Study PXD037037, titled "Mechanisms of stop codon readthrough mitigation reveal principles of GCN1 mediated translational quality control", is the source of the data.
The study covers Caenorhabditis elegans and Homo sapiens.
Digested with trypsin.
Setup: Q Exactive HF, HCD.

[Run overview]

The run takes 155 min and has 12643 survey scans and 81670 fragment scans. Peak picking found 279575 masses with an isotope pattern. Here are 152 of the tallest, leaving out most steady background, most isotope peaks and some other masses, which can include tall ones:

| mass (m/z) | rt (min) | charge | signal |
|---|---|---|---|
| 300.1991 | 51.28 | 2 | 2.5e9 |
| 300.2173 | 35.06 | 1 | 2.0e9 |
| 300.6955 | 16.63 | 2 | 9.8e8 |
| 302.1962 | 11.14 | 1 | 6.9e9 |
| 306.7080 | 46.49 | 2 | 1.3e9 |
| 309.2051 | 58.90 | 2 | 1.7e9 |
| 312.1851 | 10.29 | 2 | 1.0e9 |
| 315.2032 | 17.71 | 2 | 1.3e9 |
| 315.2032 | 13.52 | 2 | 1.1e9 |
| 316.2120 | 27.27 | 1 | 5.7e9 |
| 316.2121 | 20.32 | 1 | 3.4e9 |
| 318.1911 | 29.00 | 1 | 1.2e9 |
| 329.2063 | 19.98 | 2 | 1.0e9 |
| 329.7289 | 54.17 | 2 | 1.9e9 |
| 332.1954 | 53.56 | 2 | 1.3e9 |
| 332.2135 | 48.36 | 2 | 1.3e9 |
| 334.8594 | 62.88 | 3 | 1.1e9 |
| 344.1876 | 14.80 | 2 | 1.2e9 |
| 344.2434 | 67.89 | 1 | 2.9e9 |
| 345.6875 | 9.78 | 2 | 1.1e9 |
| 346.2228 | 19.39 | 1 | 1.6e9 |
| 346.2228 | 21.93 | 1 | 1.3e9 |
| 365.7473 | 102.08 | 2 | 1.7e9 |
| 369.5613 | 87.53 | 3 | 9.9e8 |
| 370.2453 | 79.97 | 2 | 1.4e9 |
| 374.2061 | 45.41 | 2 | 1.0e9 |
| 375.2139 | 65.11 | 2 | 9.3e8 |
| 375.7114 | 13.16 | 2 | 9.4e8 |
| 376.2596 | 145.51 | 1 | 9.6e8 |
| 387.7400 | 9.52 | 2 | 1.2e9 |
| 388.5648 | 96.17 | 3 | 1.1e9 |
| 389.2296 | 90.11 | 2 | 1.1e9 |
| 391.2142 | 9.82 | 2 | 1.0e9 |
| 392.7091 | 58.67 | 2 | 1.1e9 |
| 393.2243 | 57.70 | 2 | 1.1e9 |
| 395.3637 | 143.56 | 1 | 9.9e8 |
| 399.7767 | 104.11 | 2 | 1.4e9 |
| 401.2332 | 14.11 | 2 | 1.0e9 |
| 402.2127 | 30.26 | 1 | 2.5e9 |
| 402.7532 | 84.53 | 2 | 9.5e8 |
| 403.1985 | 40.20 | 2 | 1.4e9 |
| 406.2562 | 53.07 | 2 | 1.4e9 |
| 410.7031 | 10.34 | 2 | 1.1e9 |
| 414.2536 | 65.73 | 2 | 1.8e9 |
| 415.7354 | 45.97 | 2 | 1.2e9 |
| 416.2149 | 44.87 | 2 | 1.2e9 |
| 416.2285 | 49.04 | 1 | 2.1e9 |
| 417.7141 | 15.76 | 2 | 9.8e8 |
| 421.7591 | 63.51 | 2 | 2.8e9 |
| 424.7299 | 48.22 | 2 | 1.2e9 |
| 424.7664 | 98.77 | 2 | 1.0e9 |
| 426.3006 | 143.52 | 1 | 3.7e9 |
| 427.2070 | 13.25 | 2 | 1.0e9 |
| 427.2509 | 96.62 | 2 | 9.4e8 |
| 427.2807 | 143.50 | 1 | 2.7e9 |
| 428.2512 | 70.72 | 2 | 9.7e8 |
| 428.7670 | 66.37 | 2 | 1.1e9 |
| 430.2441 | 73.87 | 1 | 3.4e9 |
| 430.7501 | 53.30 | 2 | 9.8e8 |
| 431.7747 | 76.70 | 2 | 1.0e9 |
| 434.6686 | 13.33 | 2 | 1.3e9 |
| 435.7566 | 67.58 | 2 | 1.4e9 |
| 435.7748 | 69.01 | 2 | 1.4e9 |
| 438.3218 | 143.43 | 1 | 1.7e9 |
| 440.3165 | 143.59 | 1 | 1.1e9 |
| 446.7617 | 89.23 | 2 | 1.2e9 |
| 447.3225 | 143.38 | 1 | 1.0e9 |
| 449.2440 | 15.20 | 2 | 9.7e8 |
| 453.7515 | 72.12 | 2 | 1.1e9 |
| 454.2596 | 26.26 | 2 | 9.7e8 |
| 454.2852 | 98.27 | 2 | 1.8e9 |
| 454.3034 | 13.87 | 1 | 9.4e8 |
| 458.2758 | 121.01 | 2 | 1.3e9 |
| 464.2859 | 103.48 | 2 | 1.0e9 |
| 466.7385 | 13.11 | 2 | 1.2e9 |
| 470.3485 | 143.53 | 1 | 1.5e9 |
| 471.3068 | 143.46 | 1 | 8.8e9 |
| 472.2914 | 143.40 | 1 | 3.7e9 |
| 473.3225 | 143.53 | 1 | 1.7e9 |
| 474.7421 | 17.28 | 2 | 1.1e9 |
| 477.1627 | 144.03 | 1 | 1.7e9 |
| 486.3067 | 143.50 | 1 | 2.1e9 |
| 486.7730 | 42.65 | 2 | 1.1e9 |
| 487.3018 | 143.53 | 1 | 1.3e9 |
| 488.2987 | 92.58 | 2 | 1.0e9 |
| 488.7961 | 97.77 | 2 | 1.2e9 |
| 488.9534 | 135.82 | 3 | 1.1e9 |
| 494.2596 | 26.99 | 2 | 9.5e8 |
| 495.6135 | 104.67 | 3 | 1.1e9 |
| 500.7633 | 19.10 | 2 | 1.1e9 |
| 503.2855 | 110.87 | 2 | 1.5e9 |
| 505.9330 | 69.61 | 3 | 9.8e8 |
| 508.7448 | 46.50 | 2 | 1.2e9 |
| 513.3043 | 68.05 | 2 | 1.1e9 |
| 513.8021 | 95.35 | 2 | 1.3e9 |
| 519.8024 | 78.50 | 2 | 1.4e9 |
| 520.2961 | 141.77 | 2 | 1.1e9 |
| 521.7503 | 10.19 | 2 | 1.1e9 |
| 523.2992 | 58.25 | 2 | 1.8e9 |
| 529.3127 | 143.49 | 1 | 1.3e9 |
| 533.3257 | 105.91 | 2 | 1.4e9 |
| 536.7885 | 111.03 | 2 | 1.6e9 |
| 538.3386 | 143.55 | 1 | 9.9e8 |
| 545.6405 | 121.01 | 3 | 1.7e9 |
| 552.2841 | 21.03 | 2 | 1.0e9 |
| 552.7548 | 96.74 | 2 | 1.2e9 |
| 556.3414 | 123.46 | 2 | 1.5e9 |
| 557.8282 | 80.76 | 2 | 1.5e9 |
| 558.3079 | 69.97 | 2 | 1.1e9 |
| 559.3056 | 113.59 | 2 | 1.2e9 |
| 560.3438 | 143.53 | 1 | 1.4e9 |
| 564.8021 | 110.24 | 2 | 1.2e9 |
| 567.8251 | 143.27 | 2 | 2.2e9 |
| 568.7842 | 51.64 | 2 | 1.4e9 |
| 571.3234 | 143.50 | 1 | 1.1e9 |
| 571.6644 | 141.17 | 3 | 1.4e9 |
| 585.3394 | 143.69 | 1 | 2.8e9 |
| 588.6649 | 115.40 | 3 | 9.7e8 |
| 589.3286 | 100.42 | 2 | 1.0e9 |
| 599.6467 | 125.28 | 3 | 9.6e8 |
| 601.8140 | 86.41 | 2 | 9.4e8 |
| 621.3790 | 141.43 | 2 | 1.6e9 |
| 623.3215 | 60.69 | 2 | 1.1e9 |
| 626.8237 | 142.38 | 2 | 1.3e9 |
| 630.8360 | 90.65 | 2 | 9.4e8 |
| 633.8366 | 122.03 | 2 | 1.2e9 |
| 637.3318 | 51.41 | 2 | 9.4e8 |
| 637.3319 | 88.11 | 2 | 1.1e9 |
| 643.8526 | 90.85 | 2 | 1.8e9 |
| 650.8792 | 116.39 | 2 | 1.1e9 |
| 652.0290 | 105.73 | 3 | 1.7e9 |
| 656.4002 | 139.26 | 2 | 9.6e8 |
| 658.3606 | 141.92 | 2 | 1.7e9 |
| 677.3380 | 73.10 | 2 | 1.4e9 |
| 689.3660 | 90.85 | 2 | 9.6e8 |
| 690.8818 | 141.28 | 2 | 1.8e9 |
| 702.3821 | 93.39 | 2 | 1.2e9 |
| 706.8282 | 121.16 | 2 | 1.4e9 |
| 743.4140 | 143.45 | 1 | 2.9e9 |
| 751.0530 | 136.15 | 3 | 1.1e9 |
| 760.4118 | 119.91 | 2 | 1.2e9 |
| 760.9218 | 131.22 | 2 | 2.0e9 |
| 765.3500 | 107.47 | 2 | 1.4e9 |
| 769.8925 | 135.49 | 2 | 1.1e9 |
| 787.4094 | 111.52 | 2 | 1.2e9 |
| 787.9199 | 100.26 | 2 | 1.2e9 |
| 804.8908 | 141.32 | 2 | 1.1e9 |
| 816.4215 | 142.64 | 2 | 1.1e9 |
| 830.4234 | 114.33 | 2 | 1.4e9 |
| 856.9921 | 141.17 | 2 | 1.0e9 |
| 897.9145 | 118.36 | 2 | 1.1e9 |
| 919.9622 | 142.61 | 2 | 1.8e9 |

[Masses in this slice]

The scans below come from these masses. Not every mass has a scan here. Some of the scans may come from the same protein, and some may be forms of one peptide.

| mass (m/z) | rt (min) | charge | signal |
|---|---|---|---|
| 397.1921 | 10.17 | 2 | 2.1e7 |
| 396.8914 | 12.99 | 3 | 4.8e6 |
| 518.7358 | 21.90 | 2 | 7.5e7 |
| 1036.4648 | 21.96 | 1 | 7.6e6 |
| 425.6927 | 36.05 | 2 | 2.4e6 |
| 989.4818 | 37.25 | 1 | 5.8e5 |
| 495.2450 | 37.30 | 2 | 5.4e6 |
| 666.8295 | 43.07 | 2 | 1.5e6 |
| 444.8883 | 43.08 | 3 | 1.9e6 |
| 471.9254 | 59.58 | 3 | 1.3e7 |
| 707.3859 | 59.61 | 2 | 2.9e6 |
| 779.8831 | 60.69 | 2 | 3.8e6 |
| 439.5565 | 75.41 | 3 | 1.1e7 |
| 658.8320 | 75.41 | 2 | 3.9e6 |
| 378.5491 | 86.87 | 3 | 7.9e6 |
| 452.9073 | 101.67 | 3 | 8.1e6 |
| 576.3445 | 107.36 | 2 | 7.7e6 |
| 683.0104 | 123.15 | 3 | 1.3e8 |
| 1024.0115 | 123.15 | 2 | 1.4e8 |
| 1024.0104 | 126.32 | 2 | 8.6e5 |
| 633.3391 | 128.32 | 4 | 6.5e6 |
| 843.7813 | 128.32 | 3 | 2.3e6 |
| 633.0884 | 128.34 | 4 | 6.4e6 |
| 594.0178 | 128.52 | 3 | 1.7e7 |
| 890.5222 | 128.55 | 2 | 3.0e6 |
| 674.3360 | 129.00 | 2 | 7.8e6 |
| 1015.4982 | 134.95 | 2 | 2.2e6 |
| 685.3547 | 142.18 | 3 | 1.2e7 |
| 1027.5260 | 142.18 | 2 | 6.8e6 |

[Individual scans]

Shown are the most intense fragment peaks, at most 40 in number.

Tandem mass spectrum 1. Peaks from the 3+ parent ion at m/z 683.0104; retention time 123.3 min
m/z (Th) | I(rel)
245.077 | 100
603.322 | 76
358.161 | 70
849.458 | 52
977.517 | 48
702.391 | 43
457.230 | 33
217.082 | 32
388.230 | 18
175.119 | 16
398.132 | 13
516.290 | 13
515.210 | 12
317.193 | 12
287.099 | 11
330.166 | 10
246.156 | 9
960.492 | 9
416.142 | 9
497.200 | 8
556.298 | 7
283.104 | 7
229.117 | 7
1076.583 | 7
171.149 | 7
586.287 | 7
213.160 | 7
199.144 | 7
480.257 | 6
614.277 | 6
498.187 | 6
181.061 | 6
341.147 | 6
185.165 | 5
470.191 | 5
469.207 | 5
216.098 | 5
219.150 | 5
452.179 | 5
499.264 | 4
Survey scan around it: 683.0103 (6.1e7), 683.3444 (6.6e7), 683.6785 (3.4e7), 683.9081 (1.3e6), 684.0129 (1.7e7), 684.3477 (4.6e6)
Identified fragments: 175.12 [y1 +R], 246.16 [y2 +A], 317.19 [y3 +A], 388.23 [y4 +A], 516.29 [y5 +Q], 603.32 [y6 +S], 702.39 [y7 +V], 849.46 [y8 +F], 977.52 [y9 +Q], 1076.58 [y10 +V], 245.08 [b2 +DE], 358.16 [b3 +I], 457.23 [b4 +V], 556.30 [b5 +V], 499.26 [y5-NH3], 960.49 [y9-NH3], 480.26 [y9-H2O²⁺], 217.08 [a2], 330.17 [a3], 171.15 [internal VV-CO], 185.17 [internal IV-CO], 199.14 [internal VV], 213.16 [internal IV], 216.10 [internal SQ], 229.12 [internal VE], 287.10 [internal GND], 416.14 [internal EGND]
Proposed peptide: DEIVVEGNDVQFVSQAAAR
Confidence: near certain, 99%
Competing matches: none close

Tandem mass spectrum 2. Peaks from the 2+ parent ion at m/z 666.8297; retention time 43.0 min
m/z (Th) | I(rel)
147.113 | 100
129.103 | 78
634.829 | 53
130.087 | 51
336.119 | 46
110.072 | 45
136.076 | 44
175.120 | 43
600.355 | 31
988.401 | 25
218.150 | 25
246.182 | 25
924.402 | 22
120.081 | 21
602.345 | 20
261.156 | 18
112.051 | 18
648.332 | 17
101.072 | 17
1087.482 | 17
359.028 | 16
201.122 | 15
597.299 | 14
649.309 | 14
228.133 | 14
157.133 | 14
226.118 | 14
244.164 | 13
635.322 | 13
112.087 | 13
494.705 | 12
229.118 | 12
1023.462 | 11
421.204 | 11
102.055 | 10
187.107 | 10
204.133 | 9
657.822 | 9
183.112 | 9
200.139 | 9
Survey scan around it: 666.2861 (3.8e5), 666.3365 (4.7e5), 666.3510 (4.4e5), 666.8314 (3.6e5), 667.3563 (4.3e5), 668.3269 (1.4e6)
Identified fragments: 147.11 [y1 +K], 246.18 [y2 +V], 597.30 [b5], 988.40 [b8 +M(ox)ED], 494.71 [b8²⁺], 1087.48 [b9 +V], 129.10 [y1-H2O], 130.09 [y1-NH3], 924.40 [b8-CH4SO], 102.06 [a1], 634.83 [precursor-CH4SO²⁺], 657.82 [precursor-H2O²⁺], 112.09 [immonium R-NH3]
Proposed peptide: ERVPDM(ox)EDVVK
Confidence: very likely, 90%
Competing matches: none close

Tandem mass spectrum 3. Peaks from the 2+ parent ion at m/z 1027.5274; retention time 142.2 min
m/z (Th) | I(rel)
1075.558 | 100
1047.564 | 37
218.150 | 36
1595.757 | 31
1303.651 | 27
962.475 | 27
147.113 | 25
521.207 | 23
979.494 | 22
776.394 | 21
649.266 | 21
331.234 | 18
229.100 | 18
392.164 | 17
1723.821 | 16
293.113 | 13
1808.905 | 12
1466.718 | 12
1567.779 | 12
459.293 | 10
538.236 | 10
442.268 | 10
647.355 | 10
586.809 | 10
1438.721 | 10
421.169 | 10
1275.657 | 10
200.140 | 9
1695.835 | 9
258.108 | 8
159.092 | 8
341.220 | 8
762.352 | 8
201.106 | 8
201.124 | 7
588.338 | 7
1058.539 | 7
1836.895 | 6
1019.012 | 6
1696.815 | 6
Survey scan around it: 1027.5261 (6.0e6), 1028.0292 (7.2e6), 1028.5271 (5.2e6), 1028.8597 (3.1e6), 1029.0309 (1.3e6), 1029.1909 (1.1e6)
Identified fragments: 147.11 [y1 +K], 218.15 [y2 +A], 331.23 [y3 +L], 459.29 [y4 +Q], 588.34 [y5 +E], 979.49 [y8 +PMY], 647.36 [b5], 776.39 [b6 +E], 962.48 [b7 +W], 1075.56 [b8 +L], 586.81 [b9²⁺ +P], 1303.65 [b10 +M], 1466.72 [b11 +Y], 1595.76 [b12 +E], 1723.82 [b13 +Q], 1836.90 [b14 +L], 200.14 [y2-H2O], 201.12 [y2-NH3], 442.27 [y4-NH3], 1058.54 [b8-NH3], 1047.56 [a8], 1275.66 [a10], 1438.72 [a11], 1808.91 [a14], 1019.01 [precursor-NH3²⁺], 201.11 [internal PM-CO], 229.10 [internal PM], 258.11 [internal EQ], 293.11 [internal YE], 392.16 [internal PMY], 421.17 [internal YEQ], 521.21 [internal PMYE], 649.27 [internal PMYEQ], 762.35 [internal PMYEQL], 159.09 [immonium W]
Proposed peptide: RLTFEEWLPMYEQLAK
Confidence: near certain, 99%
Competing matches: none close

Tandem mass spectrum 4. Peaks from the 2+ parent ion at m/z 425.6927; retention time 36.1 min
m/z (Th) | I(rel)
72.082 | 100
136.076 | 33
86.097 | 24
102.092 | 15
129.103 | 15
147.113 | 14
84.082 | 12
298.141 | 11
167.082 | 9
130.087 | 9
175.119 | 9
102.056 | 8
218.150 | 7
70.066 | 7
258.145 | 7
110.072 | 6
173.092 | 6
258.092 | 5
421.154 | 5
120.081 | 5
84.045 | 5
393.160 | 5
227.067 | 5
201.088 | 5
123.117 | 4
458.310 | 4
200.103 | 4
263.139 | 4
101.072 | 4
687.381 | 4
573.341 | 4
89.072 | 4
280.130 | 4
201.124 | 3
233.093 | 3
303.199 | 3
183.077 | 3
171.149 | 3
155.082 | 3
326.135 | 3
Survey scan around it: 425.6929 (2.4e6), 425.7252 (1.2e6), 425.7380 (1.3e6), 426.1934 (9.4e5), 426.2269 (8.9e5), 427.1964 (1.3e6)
Identified fragments: 147.11 [y1 +K], 218.15 [y2 +A], 258.09 [b2 +C(cam)P], 421.15 [b3 +Y], 129.10 [y1-H2O], 130.09 [y1-NH3], 201.12 [y2-NH3], 393.16 [a3], 70.07 [immonium P], 84.08 [immonium K-NH3], 136.08 [immonium Y]
Proposed peptide: C(cam)PYDPAK
Confidence: very likely, 90%
Competing matches: none close

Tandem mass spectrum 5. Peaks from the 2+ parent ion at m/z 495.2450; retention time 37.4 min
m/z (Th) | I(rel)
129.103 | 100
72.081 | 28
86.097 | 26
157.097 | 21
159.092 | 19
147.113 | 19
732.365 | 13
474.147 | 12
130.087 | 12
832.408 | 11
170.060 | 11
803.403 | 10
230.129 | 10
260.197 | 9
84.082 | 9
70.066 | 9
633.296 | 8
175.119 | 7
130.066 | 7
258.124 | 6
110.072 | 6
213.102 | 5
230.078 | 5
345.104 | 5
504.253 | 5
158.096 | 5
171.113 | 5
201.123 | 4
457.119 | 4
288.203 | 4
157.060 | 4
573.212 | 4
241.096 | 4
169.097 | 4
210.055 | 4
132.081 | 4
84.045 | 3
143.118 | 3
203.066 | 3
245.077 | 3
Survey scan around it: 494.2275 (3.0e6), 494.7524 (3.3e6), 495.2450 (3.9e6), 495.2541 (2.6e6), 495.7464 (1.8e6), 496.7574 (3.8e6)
Identified fragments: 175.12 [y1 +R], 504.25 [y4 +NNT], 633.30 [y5 +E], 732.37 [y6 +V], 803.40 [y7 +A], 258.12 [b2 +WA], 230.13 [a2], 72.08 [immonium V], 84.05 [immonium E-H2O], 159.09 [immonium W]
Proposed peptide: WAVENNTR
Confidence: near certain, 99%
Competing matches: none close

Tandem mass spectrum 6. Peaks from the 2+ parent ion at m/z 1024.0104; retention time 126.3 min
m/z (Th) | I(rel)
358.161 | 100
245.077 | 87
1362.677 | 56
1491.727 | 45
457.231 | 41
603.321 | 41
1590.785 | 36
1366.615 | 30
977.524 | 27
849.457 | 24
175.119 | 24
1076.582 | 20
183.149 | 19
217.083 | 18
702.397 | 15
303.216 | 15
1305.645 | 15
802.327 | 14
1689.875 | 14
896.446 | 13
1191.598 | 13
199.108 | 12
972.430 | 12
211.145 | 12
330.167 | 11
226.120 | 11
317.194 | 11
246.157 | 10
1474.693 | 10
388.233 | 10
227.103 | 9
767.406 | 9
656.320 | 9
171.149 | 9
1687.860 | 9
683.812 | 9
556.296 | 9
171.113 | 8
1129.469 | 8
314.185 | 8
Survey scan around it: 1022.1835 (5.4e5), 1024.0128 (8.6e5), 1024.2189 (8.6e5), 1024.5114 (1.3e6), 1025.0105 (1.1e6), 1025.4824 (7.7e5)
Same neutral mass as scan 1, at another charge, but 3 min later. Recurring here: scan 1's y2, y3, y4, y6, y7, y8, y9 and y10.
Identified fragments: 175.12 [y1 +R], 246.16 [y2 +A], 317.19 [y3 +A], 388.23 [y4 +A], 603.32 [y6 +SQ], 702.40 [y7 +V], 849.46 [y8 +F], 977.52 [y9 +Q], 1076.58 [y10 +V], 1191.60 [y11 +D], 1305.65 [y12 +N], 1362.68 [y13 +G], 1491.73 [y14 +E], 1590.79 [y15 +V], 1689.88 [y16 +V], 245.08 [b2 +DE], 358.16 [b3 +I], 457.23 [b4 +V], 556.30 [b5 +V], 1474.69 [y14-NH3], 217.08 [a2], 330.17 [a3]
Proposed peptide: DEIVVEGNDVQFVSQAAAR
Confidence: near certain, 99%
Competing matches: none close

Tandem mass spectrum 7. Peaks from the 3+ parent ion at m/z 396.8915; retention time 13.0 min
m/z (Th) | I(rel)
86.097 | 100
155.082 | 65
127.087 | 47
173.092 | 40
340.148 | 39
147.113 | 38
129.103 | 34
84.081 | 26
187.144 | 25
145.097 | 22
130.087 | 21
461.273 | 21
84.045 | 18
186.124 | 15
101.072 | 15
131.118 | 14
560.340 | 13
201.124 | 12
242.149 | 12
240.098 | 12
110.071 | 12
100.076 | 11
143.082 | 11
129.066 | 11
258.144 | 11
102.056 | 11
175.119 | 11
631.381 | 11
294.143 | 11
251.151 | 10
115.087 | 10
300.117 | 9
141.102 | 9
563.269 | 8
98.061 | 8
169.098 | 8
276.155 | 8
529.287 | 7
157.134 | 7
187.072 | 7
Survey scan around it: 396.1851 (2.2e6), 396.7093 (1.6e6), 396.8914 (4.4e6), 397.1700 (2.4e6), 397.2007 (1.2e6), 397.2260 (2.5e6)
Identified fragments: 147.11 [y1 +K], 276.16 [y2 +E], 461.27 [y3 +K(cam)], 560.34 [y4 +V], 631.38 [y5 +A], 242.15 [b2 +IQ], 129.10 [y1-H2O], 130.09 [y1-NH3], 258.14 [y2-H2O], 529.29 [y9-H2O²⁺], 84.05 [immonium E-H2O], 84.08 [immonium K-NH3], 86.10 [immonium L/I], 101.07 [immonium Q], 102.06 [immonium E]
Proposed peptide: IQQSTAVK(cam)EK
Confidence: likely, 75%
Competing matches: none close

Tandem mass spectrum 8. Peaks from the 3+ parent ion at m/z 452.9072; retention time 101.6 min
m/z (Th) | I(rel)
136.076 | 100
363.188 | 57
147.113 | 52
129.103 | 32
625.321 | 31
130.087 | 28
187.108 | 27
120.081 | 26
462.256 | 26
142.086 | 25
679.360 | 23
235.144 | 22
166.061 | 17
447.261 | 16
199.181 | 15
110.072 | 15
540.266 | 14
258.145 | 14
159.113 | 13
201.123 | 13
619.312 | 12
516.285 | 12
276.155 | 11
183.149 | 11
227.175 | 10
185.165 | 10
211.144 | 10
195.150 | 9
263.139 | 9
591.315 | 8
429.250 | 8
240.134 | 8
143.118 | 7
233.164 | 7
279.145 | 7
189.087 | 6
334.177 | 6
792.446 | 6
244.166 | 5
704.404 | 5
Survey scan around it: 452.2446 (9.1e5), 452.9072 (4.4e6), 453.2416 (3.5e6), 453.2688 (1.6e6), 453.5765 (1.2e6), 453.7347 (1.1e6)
Identified fragments: 147.11 [y1 +K], 276.16 [y2 +E], 363.19 [y3 +S], 462.26 [y4 +V], 625.32 [y5 +Y], 334.18 [b2 +K(cm)F], 447.26 [b3 +L], 619.31 [b5 +DG], 129.10 [y1-H2O], 130.09 [y1-NH3], 258.15 [y2-H2O], 429.25 [b3-H2O], 159.11 [a1], 591.32 [a5], 187.11 [internal VS], 235.14 [internal YV-CO], 263.14 [internal YV], 120.08 [immonium F], 136.08 [immonium Y]
Proposed peptide: K(cm)FLDGIYVSEK
Confidence: likely, 75%
Competing matches: none close

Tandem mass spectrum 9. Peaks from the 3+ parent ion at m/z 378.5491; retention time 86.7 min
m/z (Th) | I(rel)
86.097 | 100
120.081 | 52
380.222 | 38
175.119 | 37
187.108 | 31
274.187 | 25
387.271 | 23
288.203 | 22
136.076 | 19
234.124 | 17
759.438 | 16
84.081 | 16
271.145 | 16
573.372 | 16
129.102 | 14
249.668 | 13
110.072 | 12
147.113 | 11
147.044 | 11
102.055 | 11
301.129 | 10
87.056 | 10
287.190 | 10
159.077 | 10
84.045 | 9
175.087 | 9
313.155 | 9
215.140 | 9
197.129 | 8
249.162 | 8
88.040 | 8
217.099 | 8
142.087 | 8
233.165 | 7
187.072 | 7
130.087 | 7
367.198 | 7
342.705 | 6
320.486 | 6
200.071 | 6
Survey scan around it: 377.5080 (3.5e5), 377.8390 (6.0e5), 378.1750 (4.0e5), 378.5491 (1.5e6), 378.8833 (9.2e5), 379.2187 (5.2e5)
Identified fragments: 175.12 [y1 +R], 274.19 [y2 +V], 387.27 [y3 +I], 573.37 [y4 +K(cm)], 287.19 [y4²⁺], 759.44 [y6 +GE], 380.22 [y6²⁺], 342.71 [y5-H2O²⁺], 87.06 [a1], 234.12 [a2], 159.08 [internal GE-CO], 187.07 [internal GE], 84.05 [immonium E-H2O], 86.10 [immonium L/I], 102.06 [immonium E], 120.08 [immonium F]
Proposed peptide: NFLGEK(cm)IVR
Confidence: likely, 75%
Competing matches: none close

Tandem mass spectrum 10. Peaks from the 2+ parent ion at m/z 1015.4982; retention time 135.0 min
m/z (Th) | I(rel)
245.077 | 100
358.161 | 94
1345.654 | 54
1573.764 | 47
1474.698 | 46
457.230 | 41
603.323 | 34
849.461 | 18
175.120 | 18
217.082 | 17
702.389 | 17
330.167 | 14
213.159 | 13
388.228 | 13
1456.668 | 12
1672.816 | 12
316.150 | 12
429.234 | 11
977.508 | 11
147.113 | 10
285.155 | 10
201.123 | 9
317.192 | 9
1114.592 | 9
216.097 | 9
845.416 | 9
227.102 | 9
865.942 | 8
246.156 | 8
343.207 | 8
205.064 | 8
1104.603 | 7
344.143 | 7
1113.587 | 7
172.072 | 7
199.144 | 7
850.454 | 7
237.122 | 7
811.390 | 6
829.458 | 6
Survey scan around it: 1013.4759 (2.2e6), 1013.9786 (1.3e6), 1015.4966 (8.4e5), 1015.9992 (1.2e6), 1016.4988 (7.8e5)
Against scan 6, the neutral mass is about 17.02 Da lighter. Recurring here: that scan's y1, y2, y3, y4, y6, y7, y8 and y9. Moved by the same mass: scan 6's y13 to 1345.65, y14 to 1474.70, y15 to 1573.76, y16 to 1672.82.
Identified fragments: 175.12 [y1 +R], 246.16 [y2 +A], 317.19 [y3 +A], 388.23 [y4 +A], 603.32 [y6 +SQ], 702.39 [y7 +V], 849.46 [y8 +F], 977.51 [y9 +Q], 1345.65 [y13], 1474.70 [y14 +E], 1573.76 [y15 +V], 1672.82 [y16 +V], 245.08 [b2 +DE], 358.16 [b3 +I], 457.23 [b4 +V], 1456.67 [y14-H2O], 217.08 [a2], 330.17 [a3], 429.23 [a4], 199.14 [internal VV], 213.16 [internal IV], 216.10 [internal SQ]
Proposed peptide: DEIVVEGN(-nh3)DVQFVSQAAAR
Confidence: likely, 70%
Competing matches: none close

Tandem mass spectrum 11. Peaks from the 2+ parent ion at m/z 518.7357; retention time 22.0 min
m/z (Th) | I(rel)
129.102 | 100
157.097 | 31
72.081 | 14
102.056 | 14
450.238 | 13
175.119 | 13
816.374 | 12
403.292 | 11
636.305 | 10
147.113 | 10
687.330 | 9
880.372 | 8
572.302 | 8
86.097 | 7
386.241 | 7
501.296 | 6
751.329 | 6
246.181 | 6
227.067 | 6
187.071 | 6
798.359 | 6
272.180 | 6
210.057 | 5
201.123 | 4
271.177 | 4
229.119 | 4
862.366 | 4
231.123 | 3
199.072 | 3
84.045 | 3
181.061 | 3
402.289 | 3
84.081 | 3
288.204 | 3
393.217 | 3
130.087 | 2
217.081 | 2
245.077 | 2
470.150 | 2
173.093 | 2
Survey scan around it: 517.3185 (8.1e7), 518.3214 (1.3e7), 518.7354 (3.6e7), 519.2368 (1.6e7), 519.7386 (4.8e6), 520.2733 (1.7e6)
Identified fragments: 147.11 [y1 +K], 246.18 [y2 +V], 393.22 [y3 +M(ox)], 450.24 [y4 +G], 636.31 [y6 +GE], 751.33 [y7 +D], 880.37 [y8 +E], 157.10 [b2 +GV], 130.09 [y1-NH3], 386.24 [y4-CH4SO], 572.30 [y6-CH4SO], 687.33 [y7-CH4SO], 816.37 [y8-CH4SO], 862.37 [y8-H2O], 129.10 [a2], 187.07 [internal GE], 201.12 [internal VE-CO], 217.08 [internal ED-CO], 227.07 [internal ED-H2O], 229.12 [internal VE], 245.08 [internal ED], 72.08 [immonium V], 84.05 [immonium E-H2O], 84.08 [immonium K-NH3], 102.06 [immonium E]
Proposed peptide: GVEDGEGM(ox)VK
Confidence: near certain, 99%
Competing matches: none close

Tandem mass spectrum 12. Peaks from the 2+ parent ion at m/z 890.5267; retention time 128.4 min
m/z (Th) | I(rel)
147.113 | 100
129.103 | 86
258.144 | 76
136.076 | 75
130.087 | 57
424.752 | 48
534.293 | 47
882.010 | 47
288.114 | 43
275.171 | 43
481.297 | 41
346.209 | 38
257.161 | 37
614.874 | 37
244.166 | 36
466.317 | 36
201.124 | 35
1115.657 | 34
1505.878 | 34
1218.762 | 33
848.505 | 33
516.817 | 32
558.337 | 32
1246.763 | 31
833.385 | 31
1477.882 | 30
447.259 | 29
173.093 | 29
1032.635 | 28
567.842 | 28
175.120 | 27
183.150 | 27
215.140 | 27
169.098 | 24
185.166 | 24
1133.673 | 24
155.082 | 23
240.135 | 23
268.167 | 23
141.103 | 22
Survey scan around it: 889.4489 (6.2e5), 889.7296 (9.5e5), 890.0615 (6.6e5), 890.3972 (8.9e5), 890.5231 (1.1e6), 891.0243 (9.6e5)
Identified fragments: 147.11 [y1 +K], 275.17 [y2 +Q], 346.21 [y3 +A], 447.26 [y4 +T], 534.29 [y5 +S], 466.32 [b4], 848.51 [b8], 424.75 [b8²⁺], 481.30 [b9²⁺ +I], 1032.64 [b10 +A], 516.82 [b10²⁺], 1133.67 [b11 +T], 1246.76 [b12 +I], 1505.88 [b15 +STA], 129.10 [y1-H2O], 130.09 [y1-NH3], 257.16 [y2-H2O], 258.14 [y2-NH3], 1115.66 [b11-H2O], 558.34 [b11-H2O²⁺], 614.87 [b12-H2O²⁺], 1218.76 [a12], 1477.88 [a15], 882.01 [precursor-NH3²⁺], 155.08 [internal AT-H2O], 173.09 [internal AT], 201.12 [internal IS], 215.14 [internal TI]
Proposed peptide: RVPLPEGVIATISTAQK
Confidence: near certain, 99%
Competing matches: none close

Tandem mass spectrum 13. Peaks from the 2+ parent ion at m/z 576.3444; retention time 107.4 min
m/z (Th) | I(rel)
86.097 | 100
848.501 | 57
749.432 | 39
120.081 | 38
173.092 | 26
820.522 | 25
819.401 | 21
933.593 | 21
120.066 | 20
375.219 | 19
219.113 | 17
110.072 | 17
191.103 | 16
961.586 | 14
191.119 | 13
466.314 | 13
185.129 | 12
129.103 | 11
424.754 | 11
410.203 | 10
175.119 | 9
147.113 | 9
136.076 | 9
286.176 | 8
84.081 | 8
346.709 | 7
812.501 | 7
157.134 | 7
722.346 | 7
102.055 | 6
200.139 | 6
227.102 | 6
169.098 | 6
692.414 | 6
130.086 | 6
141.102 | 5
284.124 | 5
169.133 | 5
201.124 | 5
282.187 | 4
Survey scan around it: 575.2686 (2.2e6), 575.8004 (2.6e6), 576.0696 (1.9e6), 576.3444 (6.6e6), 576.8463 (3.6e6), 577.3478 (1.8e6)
Relative to scan 12, this peptide measures about 628.36 Da lighter. The peaks in common include scan 12's b4, b8 and b8²⁺.
Identified fragments: 120.07 [y1 +T], 191.10 [y2 +A], 466.31 [b4], 282.19 [b5²⁺ +P], 692.41 [b6 +E], 346.71 [b6²⁺], 749.43 [b7 +G], 375.22 [b7²⁺], 848.50 [b8 +V], 424.75 [b8²⁺], 961.59 [b9 +I], 102.06 [y1-H2O], 173.09 [y2-H2O], 286.18 [y3-H2O], 933.59 [a9], 157.13 [internal IA-CO], 185.13 [internal IA], 227.10 [internal PE], 284.12 [internal PEG], 86.10 [immonium L/I]
Proposed peptide: RVPLPEGVIAT
Confidence: near certain, 99%
Competing matches: none close

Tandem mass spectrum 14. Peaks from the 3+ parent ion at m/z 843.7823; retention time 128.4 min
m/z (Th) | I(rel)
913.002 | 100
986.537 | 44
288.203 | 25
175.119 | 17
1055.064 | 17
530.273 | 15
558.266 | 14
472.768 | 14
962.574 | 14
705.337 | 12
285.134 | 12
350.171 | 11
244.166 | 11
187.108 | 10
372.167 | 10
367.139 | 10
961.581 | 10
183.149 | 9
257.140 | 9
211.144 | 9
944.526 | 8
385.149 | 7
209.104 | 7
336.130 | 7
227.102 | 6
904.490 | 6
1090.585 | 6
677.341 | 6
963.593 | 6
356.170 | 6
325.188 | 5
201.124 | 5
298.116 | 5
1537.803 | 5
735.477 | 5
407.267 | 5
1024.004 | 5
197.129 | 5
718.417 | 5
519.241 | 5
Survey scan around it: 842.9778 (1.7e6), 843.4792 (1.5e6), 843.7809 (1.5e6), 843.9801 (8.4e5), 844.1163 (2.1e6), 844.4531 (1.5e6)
Identified fragments: 175.12 [y1 +R], 288.20 [y2 +I], 944.53 [y8], 472.77 [y8²⁺], 913.00 [y16²⁺], 986.54 [y17²⁺ +F], 1055.06 [y18²⁺ +H], 1090.59 [y19²⁺ +A], 187.11 [b2 +SV], 350.17 [b3 +Y], 558.27 [b5 +AH], 705.34 [b6 +F], 904.49 [y16-NH3²⁺], 530.27 [a5], 677.34 [a6], 183.15 [internal PI-CO], 201.12 [internal VT], 209.10 [internal AH], 211.14 [internal PI], 257.14 [internal HF-CO], 285.13 [internal HF], 325.19 [internal PIN], 356.17 [internal AHF], 372.17 [internal YAH]
Proposed peptide: SVYAHFPINVTLQDGNRTVEIR
Confidence: very likely, 90%
Competing matches: none close

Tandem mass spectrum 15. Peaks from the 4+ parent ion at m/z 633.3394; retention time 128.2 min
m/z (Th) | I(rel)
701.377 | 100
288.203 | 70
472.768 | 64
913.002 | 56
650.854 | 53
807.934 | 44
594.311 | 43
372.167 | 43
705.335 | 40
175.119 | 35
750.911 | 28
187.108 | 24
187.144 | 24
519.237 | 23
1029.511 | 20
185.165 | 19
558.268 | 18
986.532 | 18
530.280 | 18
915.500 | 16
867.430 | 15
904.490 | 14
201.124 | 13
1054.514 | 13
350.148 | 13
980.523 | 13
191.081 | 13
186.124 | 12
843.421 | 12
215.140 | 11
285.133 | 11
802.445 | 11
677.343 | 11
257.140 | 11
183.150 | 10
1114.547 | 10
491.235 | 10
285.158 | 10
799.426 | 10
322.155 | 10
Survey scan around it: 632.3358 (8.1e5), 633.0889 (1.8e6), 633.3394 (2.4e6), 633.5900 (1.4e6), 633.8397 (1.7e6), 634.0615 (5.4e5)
Identified fragments: 175.12 [y1 +R], 288.20 [y2 +I], 472.77 [y8²⁺], 530.28 [y9²⁺ +D], 594.31 [y10²⁺ +Q], 650.85 [y11²⁺ +L], 701.38 [y12²⁺ +T], 750.91 [y13²⁺ +V], 807.93 [y14²⁺ +N], 913.00 [y16²⁺ +PI], 986.53 [y17²⁺ +F], 187.11 [b2 +SV], 558.27 [b5 +YAH], 705.34 [b6 +F], 1029.51 [b9 +PIN], 799.43 [y14-NH3²⁺], 904.49 [y16-NH3²⁺], 677.34 [a6], 187.14 [internal TL-CO], 201.12 [internal VT], 215.14 [internal TL], 257.14 [internal HF-CO], 285.13 [internal HF], 372.17 [internal YAH], 519.24 [internal YAHF]
Proposed peptide: SVYAHFPINVTLQDGNRTVEIR with an M+1 precursor
Confidence: near certain, 99%
Competing matches: none close

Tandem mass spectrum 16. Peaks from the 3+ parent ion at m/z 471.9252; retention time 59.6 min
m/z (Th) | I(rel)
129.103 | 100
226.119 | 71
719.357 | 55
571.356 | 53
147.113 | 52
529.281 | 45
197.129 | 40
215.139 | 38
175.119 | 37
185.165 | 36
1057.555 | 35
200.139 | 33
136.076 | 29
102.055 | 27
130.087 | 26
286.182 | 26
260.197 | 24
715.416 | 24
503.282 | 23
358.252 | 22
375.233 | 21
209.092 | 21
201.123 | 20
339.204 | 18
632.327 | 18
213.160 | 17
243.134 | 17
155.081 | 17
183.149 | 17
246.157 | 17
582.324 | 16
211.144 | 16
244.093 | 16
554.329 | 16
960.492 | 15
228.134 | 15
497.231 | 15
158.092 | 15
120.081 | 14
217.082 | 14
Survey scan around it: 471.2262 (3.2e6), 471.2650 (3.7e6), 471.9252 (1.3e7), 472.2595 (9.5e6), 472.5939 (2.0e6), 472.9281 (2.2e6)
Identified fragments: 147.11 [y1 +K], 260.20 [y2 +L], 503.28 [y4 +DQ], 632.33 [y5 +E], 719.36 [y6 +S], 960.49 [y9 +GAL], 1057.56 [y10 +P], 529.28 [y10²⁺], 582.32 [b6], 129.10 [y1-H2O], 130.09 [y1-NH3], 339.20 [b3-H2O], 201.12 [a2], 554.33 [a6], 226.12 [internal PGA], 102.06 [immonium E]
Proposed peptide: IDKPGALSEDQLK
Confidence: near certain, 99%
Competing matches: none close

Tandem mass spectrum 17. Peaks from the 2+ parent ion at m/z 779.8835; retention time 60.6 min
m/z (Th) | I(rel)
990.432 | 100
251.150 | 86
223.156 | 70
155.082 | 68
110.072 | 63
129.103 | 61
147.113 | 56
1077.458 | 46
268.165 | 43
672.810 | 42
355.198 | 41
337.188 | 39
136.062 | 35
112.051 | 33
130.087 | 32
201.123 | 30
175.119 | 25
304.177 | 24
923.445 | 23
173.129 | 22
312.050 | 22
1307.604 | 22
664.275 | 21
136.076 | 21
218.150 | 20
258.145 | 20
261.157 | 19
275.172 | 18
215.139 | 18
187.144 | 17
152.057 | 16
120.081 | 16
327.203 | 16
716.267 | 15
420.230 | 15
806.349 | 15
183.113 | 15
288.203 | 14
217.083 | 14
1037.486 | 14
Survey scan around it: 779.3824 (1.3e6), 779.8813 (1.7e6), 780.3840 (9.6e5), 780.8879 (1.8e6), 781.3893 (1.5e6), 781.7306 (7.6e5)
Identified fragments: 147.11 [y1 +K], 275.17 [y2 +Q], 664.28 [y6], 806.35 [y8 +AA], 990.43 [y10 +PS], 1077.46 [y11 +S], 672.81 [y14²⁺ +PGL], 215.14 [b2 +LT], 129.10 [y1-H2O], 130.09 [y1-NH3], 258.15 [y2-NH3], 187.14 [a2], 268.17 [internal PGL], 355.20 [internal PGLS]
Proposed peptide: LTPGLSPSAAGC(cam)GDQK
Confidence: very likely, 90%
Competing matches: none close

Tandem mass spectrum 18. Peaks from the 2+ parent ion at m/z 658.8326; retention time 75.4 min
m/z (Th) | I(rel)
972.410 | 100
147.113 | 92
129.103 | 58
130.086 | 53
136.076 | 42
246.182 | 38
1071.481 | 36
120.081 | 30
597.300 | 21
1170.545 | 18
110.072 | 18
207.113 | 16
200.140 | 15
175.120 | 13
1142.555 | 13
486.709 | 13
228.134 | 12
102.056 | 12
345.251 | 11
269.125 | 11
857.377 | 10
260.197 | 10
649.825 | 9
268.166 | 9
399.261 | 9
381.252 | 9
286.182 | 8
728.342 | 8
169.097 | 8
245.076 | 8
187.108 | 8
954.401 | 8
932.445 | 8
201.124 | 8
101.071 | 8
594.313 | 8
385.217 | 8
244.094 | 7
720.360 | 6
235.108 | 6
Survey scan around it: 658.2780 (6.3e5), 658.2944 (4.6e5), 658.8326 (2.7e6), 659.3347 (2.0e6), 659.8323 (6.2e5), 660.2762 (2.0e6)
Against scan 2, the neutral mass is about 15.99 Da lighter. Shared peaks include scan 2's b5, y1 and y2. Moved by the same mass, divided by the ion's charge: that scan's b8 to 972.41, b8²⁺ to 486.71, b9 to 1071.48.
Identified fragments: 147.11 [y1 +K], 246.18 [y2 +V], 345.25 [y3 +V], 720.36 [y6 +MED], 932.45 [y8 +PD], 594.31 [y10²⁺ +RV], 385.22 [b3 +ERV], 597.30 [b5 +PD], 728.34 [b6 +M], 857.38 [b7 +E], 972.41 [b8 +D], 486.71 [b8²⁺], 1071.48 [b9 +V], 1170.55 [b10 +V], 129.10 [y1-H2O], 130.09 [y1-NH3], 269.13 [b2-NH3], 954.40 [b8-H2O], 102.06 [a1], 1142.56 [a10], 649.83 [precursor-H2O²⁺], 245.08 [internal ED]
Proposed peptide: ERVPDMEDVVK
Confidence: near certain, 99%
Competing matches: none close

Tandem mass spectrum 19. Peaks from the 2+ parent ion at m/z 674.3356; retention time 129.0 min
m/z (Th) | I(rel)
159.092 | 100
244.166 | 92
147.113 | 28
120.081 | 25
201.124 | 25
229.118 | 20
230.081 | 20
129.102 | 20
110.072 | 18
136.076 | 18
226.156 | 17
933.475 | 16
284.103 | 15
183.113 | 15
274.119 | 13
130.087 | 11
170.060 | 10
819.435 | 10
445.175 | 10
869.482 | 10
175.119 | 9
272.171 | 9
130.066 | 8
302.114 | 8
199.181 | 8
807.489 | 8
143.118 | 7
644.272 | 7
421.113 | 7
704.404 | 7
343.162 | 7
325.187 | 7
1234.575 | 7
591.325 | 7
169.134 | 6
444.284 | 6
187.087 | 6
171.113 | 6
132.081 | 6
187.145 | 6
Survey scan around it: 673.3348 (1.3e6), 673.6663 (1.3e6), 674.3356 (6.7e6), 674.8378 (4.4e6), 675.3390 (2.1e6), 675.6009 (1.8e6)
Identified fragments: 147.11 [y1 +K], 244.17 [y2 +P], 444.28 [y4 +SI], 591.33 [y5 +M(ox)], 704.40 [y6 +L], 819.44 [y7 +D], 933.48 [y8 +N], 1234.58 [y10 +DW], 229.12 [b2 +ID], 644.27 [b5 +WND], 129.10 [y1-H2O], 130.09 [y1-NH3], 226.16 [y2-H2O], 869.48 [y8-CH4SO], 201.12 [a2], 274.12 [internal DW-CO], 302.11 [internal DW], 343.16 [internal NDL], 159.09 [immonium W]
Proposed peptide: IDWNDLM(ox)SIPK
Confidence: near certain, 99%
Competing matches: none close

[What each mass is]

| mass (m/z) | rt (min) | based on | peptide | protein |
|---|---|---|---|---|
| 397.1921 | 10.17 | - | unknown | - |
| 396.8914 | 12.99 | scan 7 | IQQSTAVK(cam)EK (uncertain) | rpl-9, if the peptide is right |
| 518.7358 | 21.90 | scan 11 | GVEDGEGM(ox)VK | mlc-3 |
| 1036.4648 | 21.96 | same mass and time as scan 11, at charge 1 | GVEDGEGM(ox)VK | mlc-3 |
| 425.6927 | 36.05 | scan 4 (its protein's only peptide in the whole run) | C(cam)PYDPAK | SEMA4C (rests on one peptide) |
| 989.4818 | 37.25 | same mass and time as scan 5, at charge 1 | WAVENNTR | GP-PDE domain-containing protein (Q9UAW8) |
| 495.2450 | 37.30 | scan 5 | WAVENNTR | GP-PDE domain-containing protein (Q9UAW8) |
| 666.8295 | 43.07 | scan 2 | ERVPDM(ox)EDVVK | GP-PDE domain-containing protein (Q9UAW8) |
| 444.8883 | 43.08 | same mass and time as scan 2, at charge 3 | ERVPDM(ox)EDVVK | GP-PDE domain-containing protein (Q9UAW8) |
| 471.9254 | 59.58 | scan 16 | IDKPGALSEDQLK | sar-1 |
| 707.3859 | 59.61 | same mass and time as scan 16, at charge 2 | IDKPGALSEDQLK | sar-1 |
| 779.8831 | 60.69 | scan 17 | LTPGLSPSAAGC(cam)GDQK | mrps-35 |
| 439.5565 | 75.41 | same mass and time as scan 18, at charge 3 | ERVPDMEDVVK | GP-PDE domain-containing protein (Q9UAW8) |
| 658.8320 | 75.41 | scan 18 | ERVPDMEDVVK | GP-PDE domain-containing protein (Q9UAW8) |
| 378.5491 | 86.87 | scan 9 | NFLGEK(cm)IVR (uncertain) | rpl-9, if the peptide is right |
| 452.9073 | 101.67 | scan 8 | K(cm)FLDGIYVSEK (uncertain) | rpl-9 (or a close relative), if the peptide is right |
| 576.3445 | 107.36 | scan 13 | RVPLPEGVIAT | rpl-9 |
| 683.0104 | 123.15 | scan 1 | DEIVVEGNDVQFVSQAAAR | rpl-9 |
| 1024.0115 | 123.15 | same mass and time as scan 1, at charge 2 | DEIVVEGNDVQFVSQAAAR | rpl-9 |
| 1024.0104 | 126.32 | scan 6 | DEIVVEGNDVQFVSQAAAR | rpl-9 |
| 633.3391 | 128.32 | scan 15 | SVYAHFPINVTLQDGNRTVEIR with an M+1 precursor | rpl-9 |
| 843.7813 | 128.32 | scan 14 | SVYAHFPINVTLQDGNRTVEIR | rpl-9 |
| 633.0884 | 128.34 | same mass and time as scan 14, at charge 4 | SVYAHFPINVTLQDGNRTVEIR | rpl-9 |
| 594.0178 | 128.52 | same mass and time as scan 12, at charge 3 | RVPLPEGVIATISTAQK | rpl-9 |
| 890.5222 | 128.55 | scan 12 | RVPLPEGVIATISTAQK | rpl-9 |
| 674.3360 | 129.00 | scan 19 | IDWNDLM(ox)SIPK | pck-1 |
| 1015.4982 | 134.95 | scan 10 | DEIVVEGN(-nh3)DVQFVSQAAAR (uncertain) | rpl-9, if the peptide is right |
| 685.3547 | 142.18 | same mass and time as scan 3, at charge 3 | RLTFEEWLPMYEQLAK | mlc-3 |
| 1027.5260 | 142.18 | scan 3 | RLTFEEWLPMYEQLAK | mlc-3 |

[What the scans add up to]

- Scans 1, 6, 12, 13, 14 and 15: 4 peptides of Large ribosomal subunit protein uL6 (rpl-9, Q95Y90). These scans cover residues 92-113 and 123-158 of its 189 residues. Scans 7, 8, 9 and 10 may belong here too.
- Scans 2, 5 and 18: 2 peptides of GP-PDE domain-containing protein (CELE_T12B3.3, Q9UAW8). These scans cover residues 158-176 of its 356 residues.
- Scans 3 and 11: 2 peptides of Myosin, essential light chain (mlc-3, P53014). These scans cover residues 60-75 and 127-136 of its 153 residues.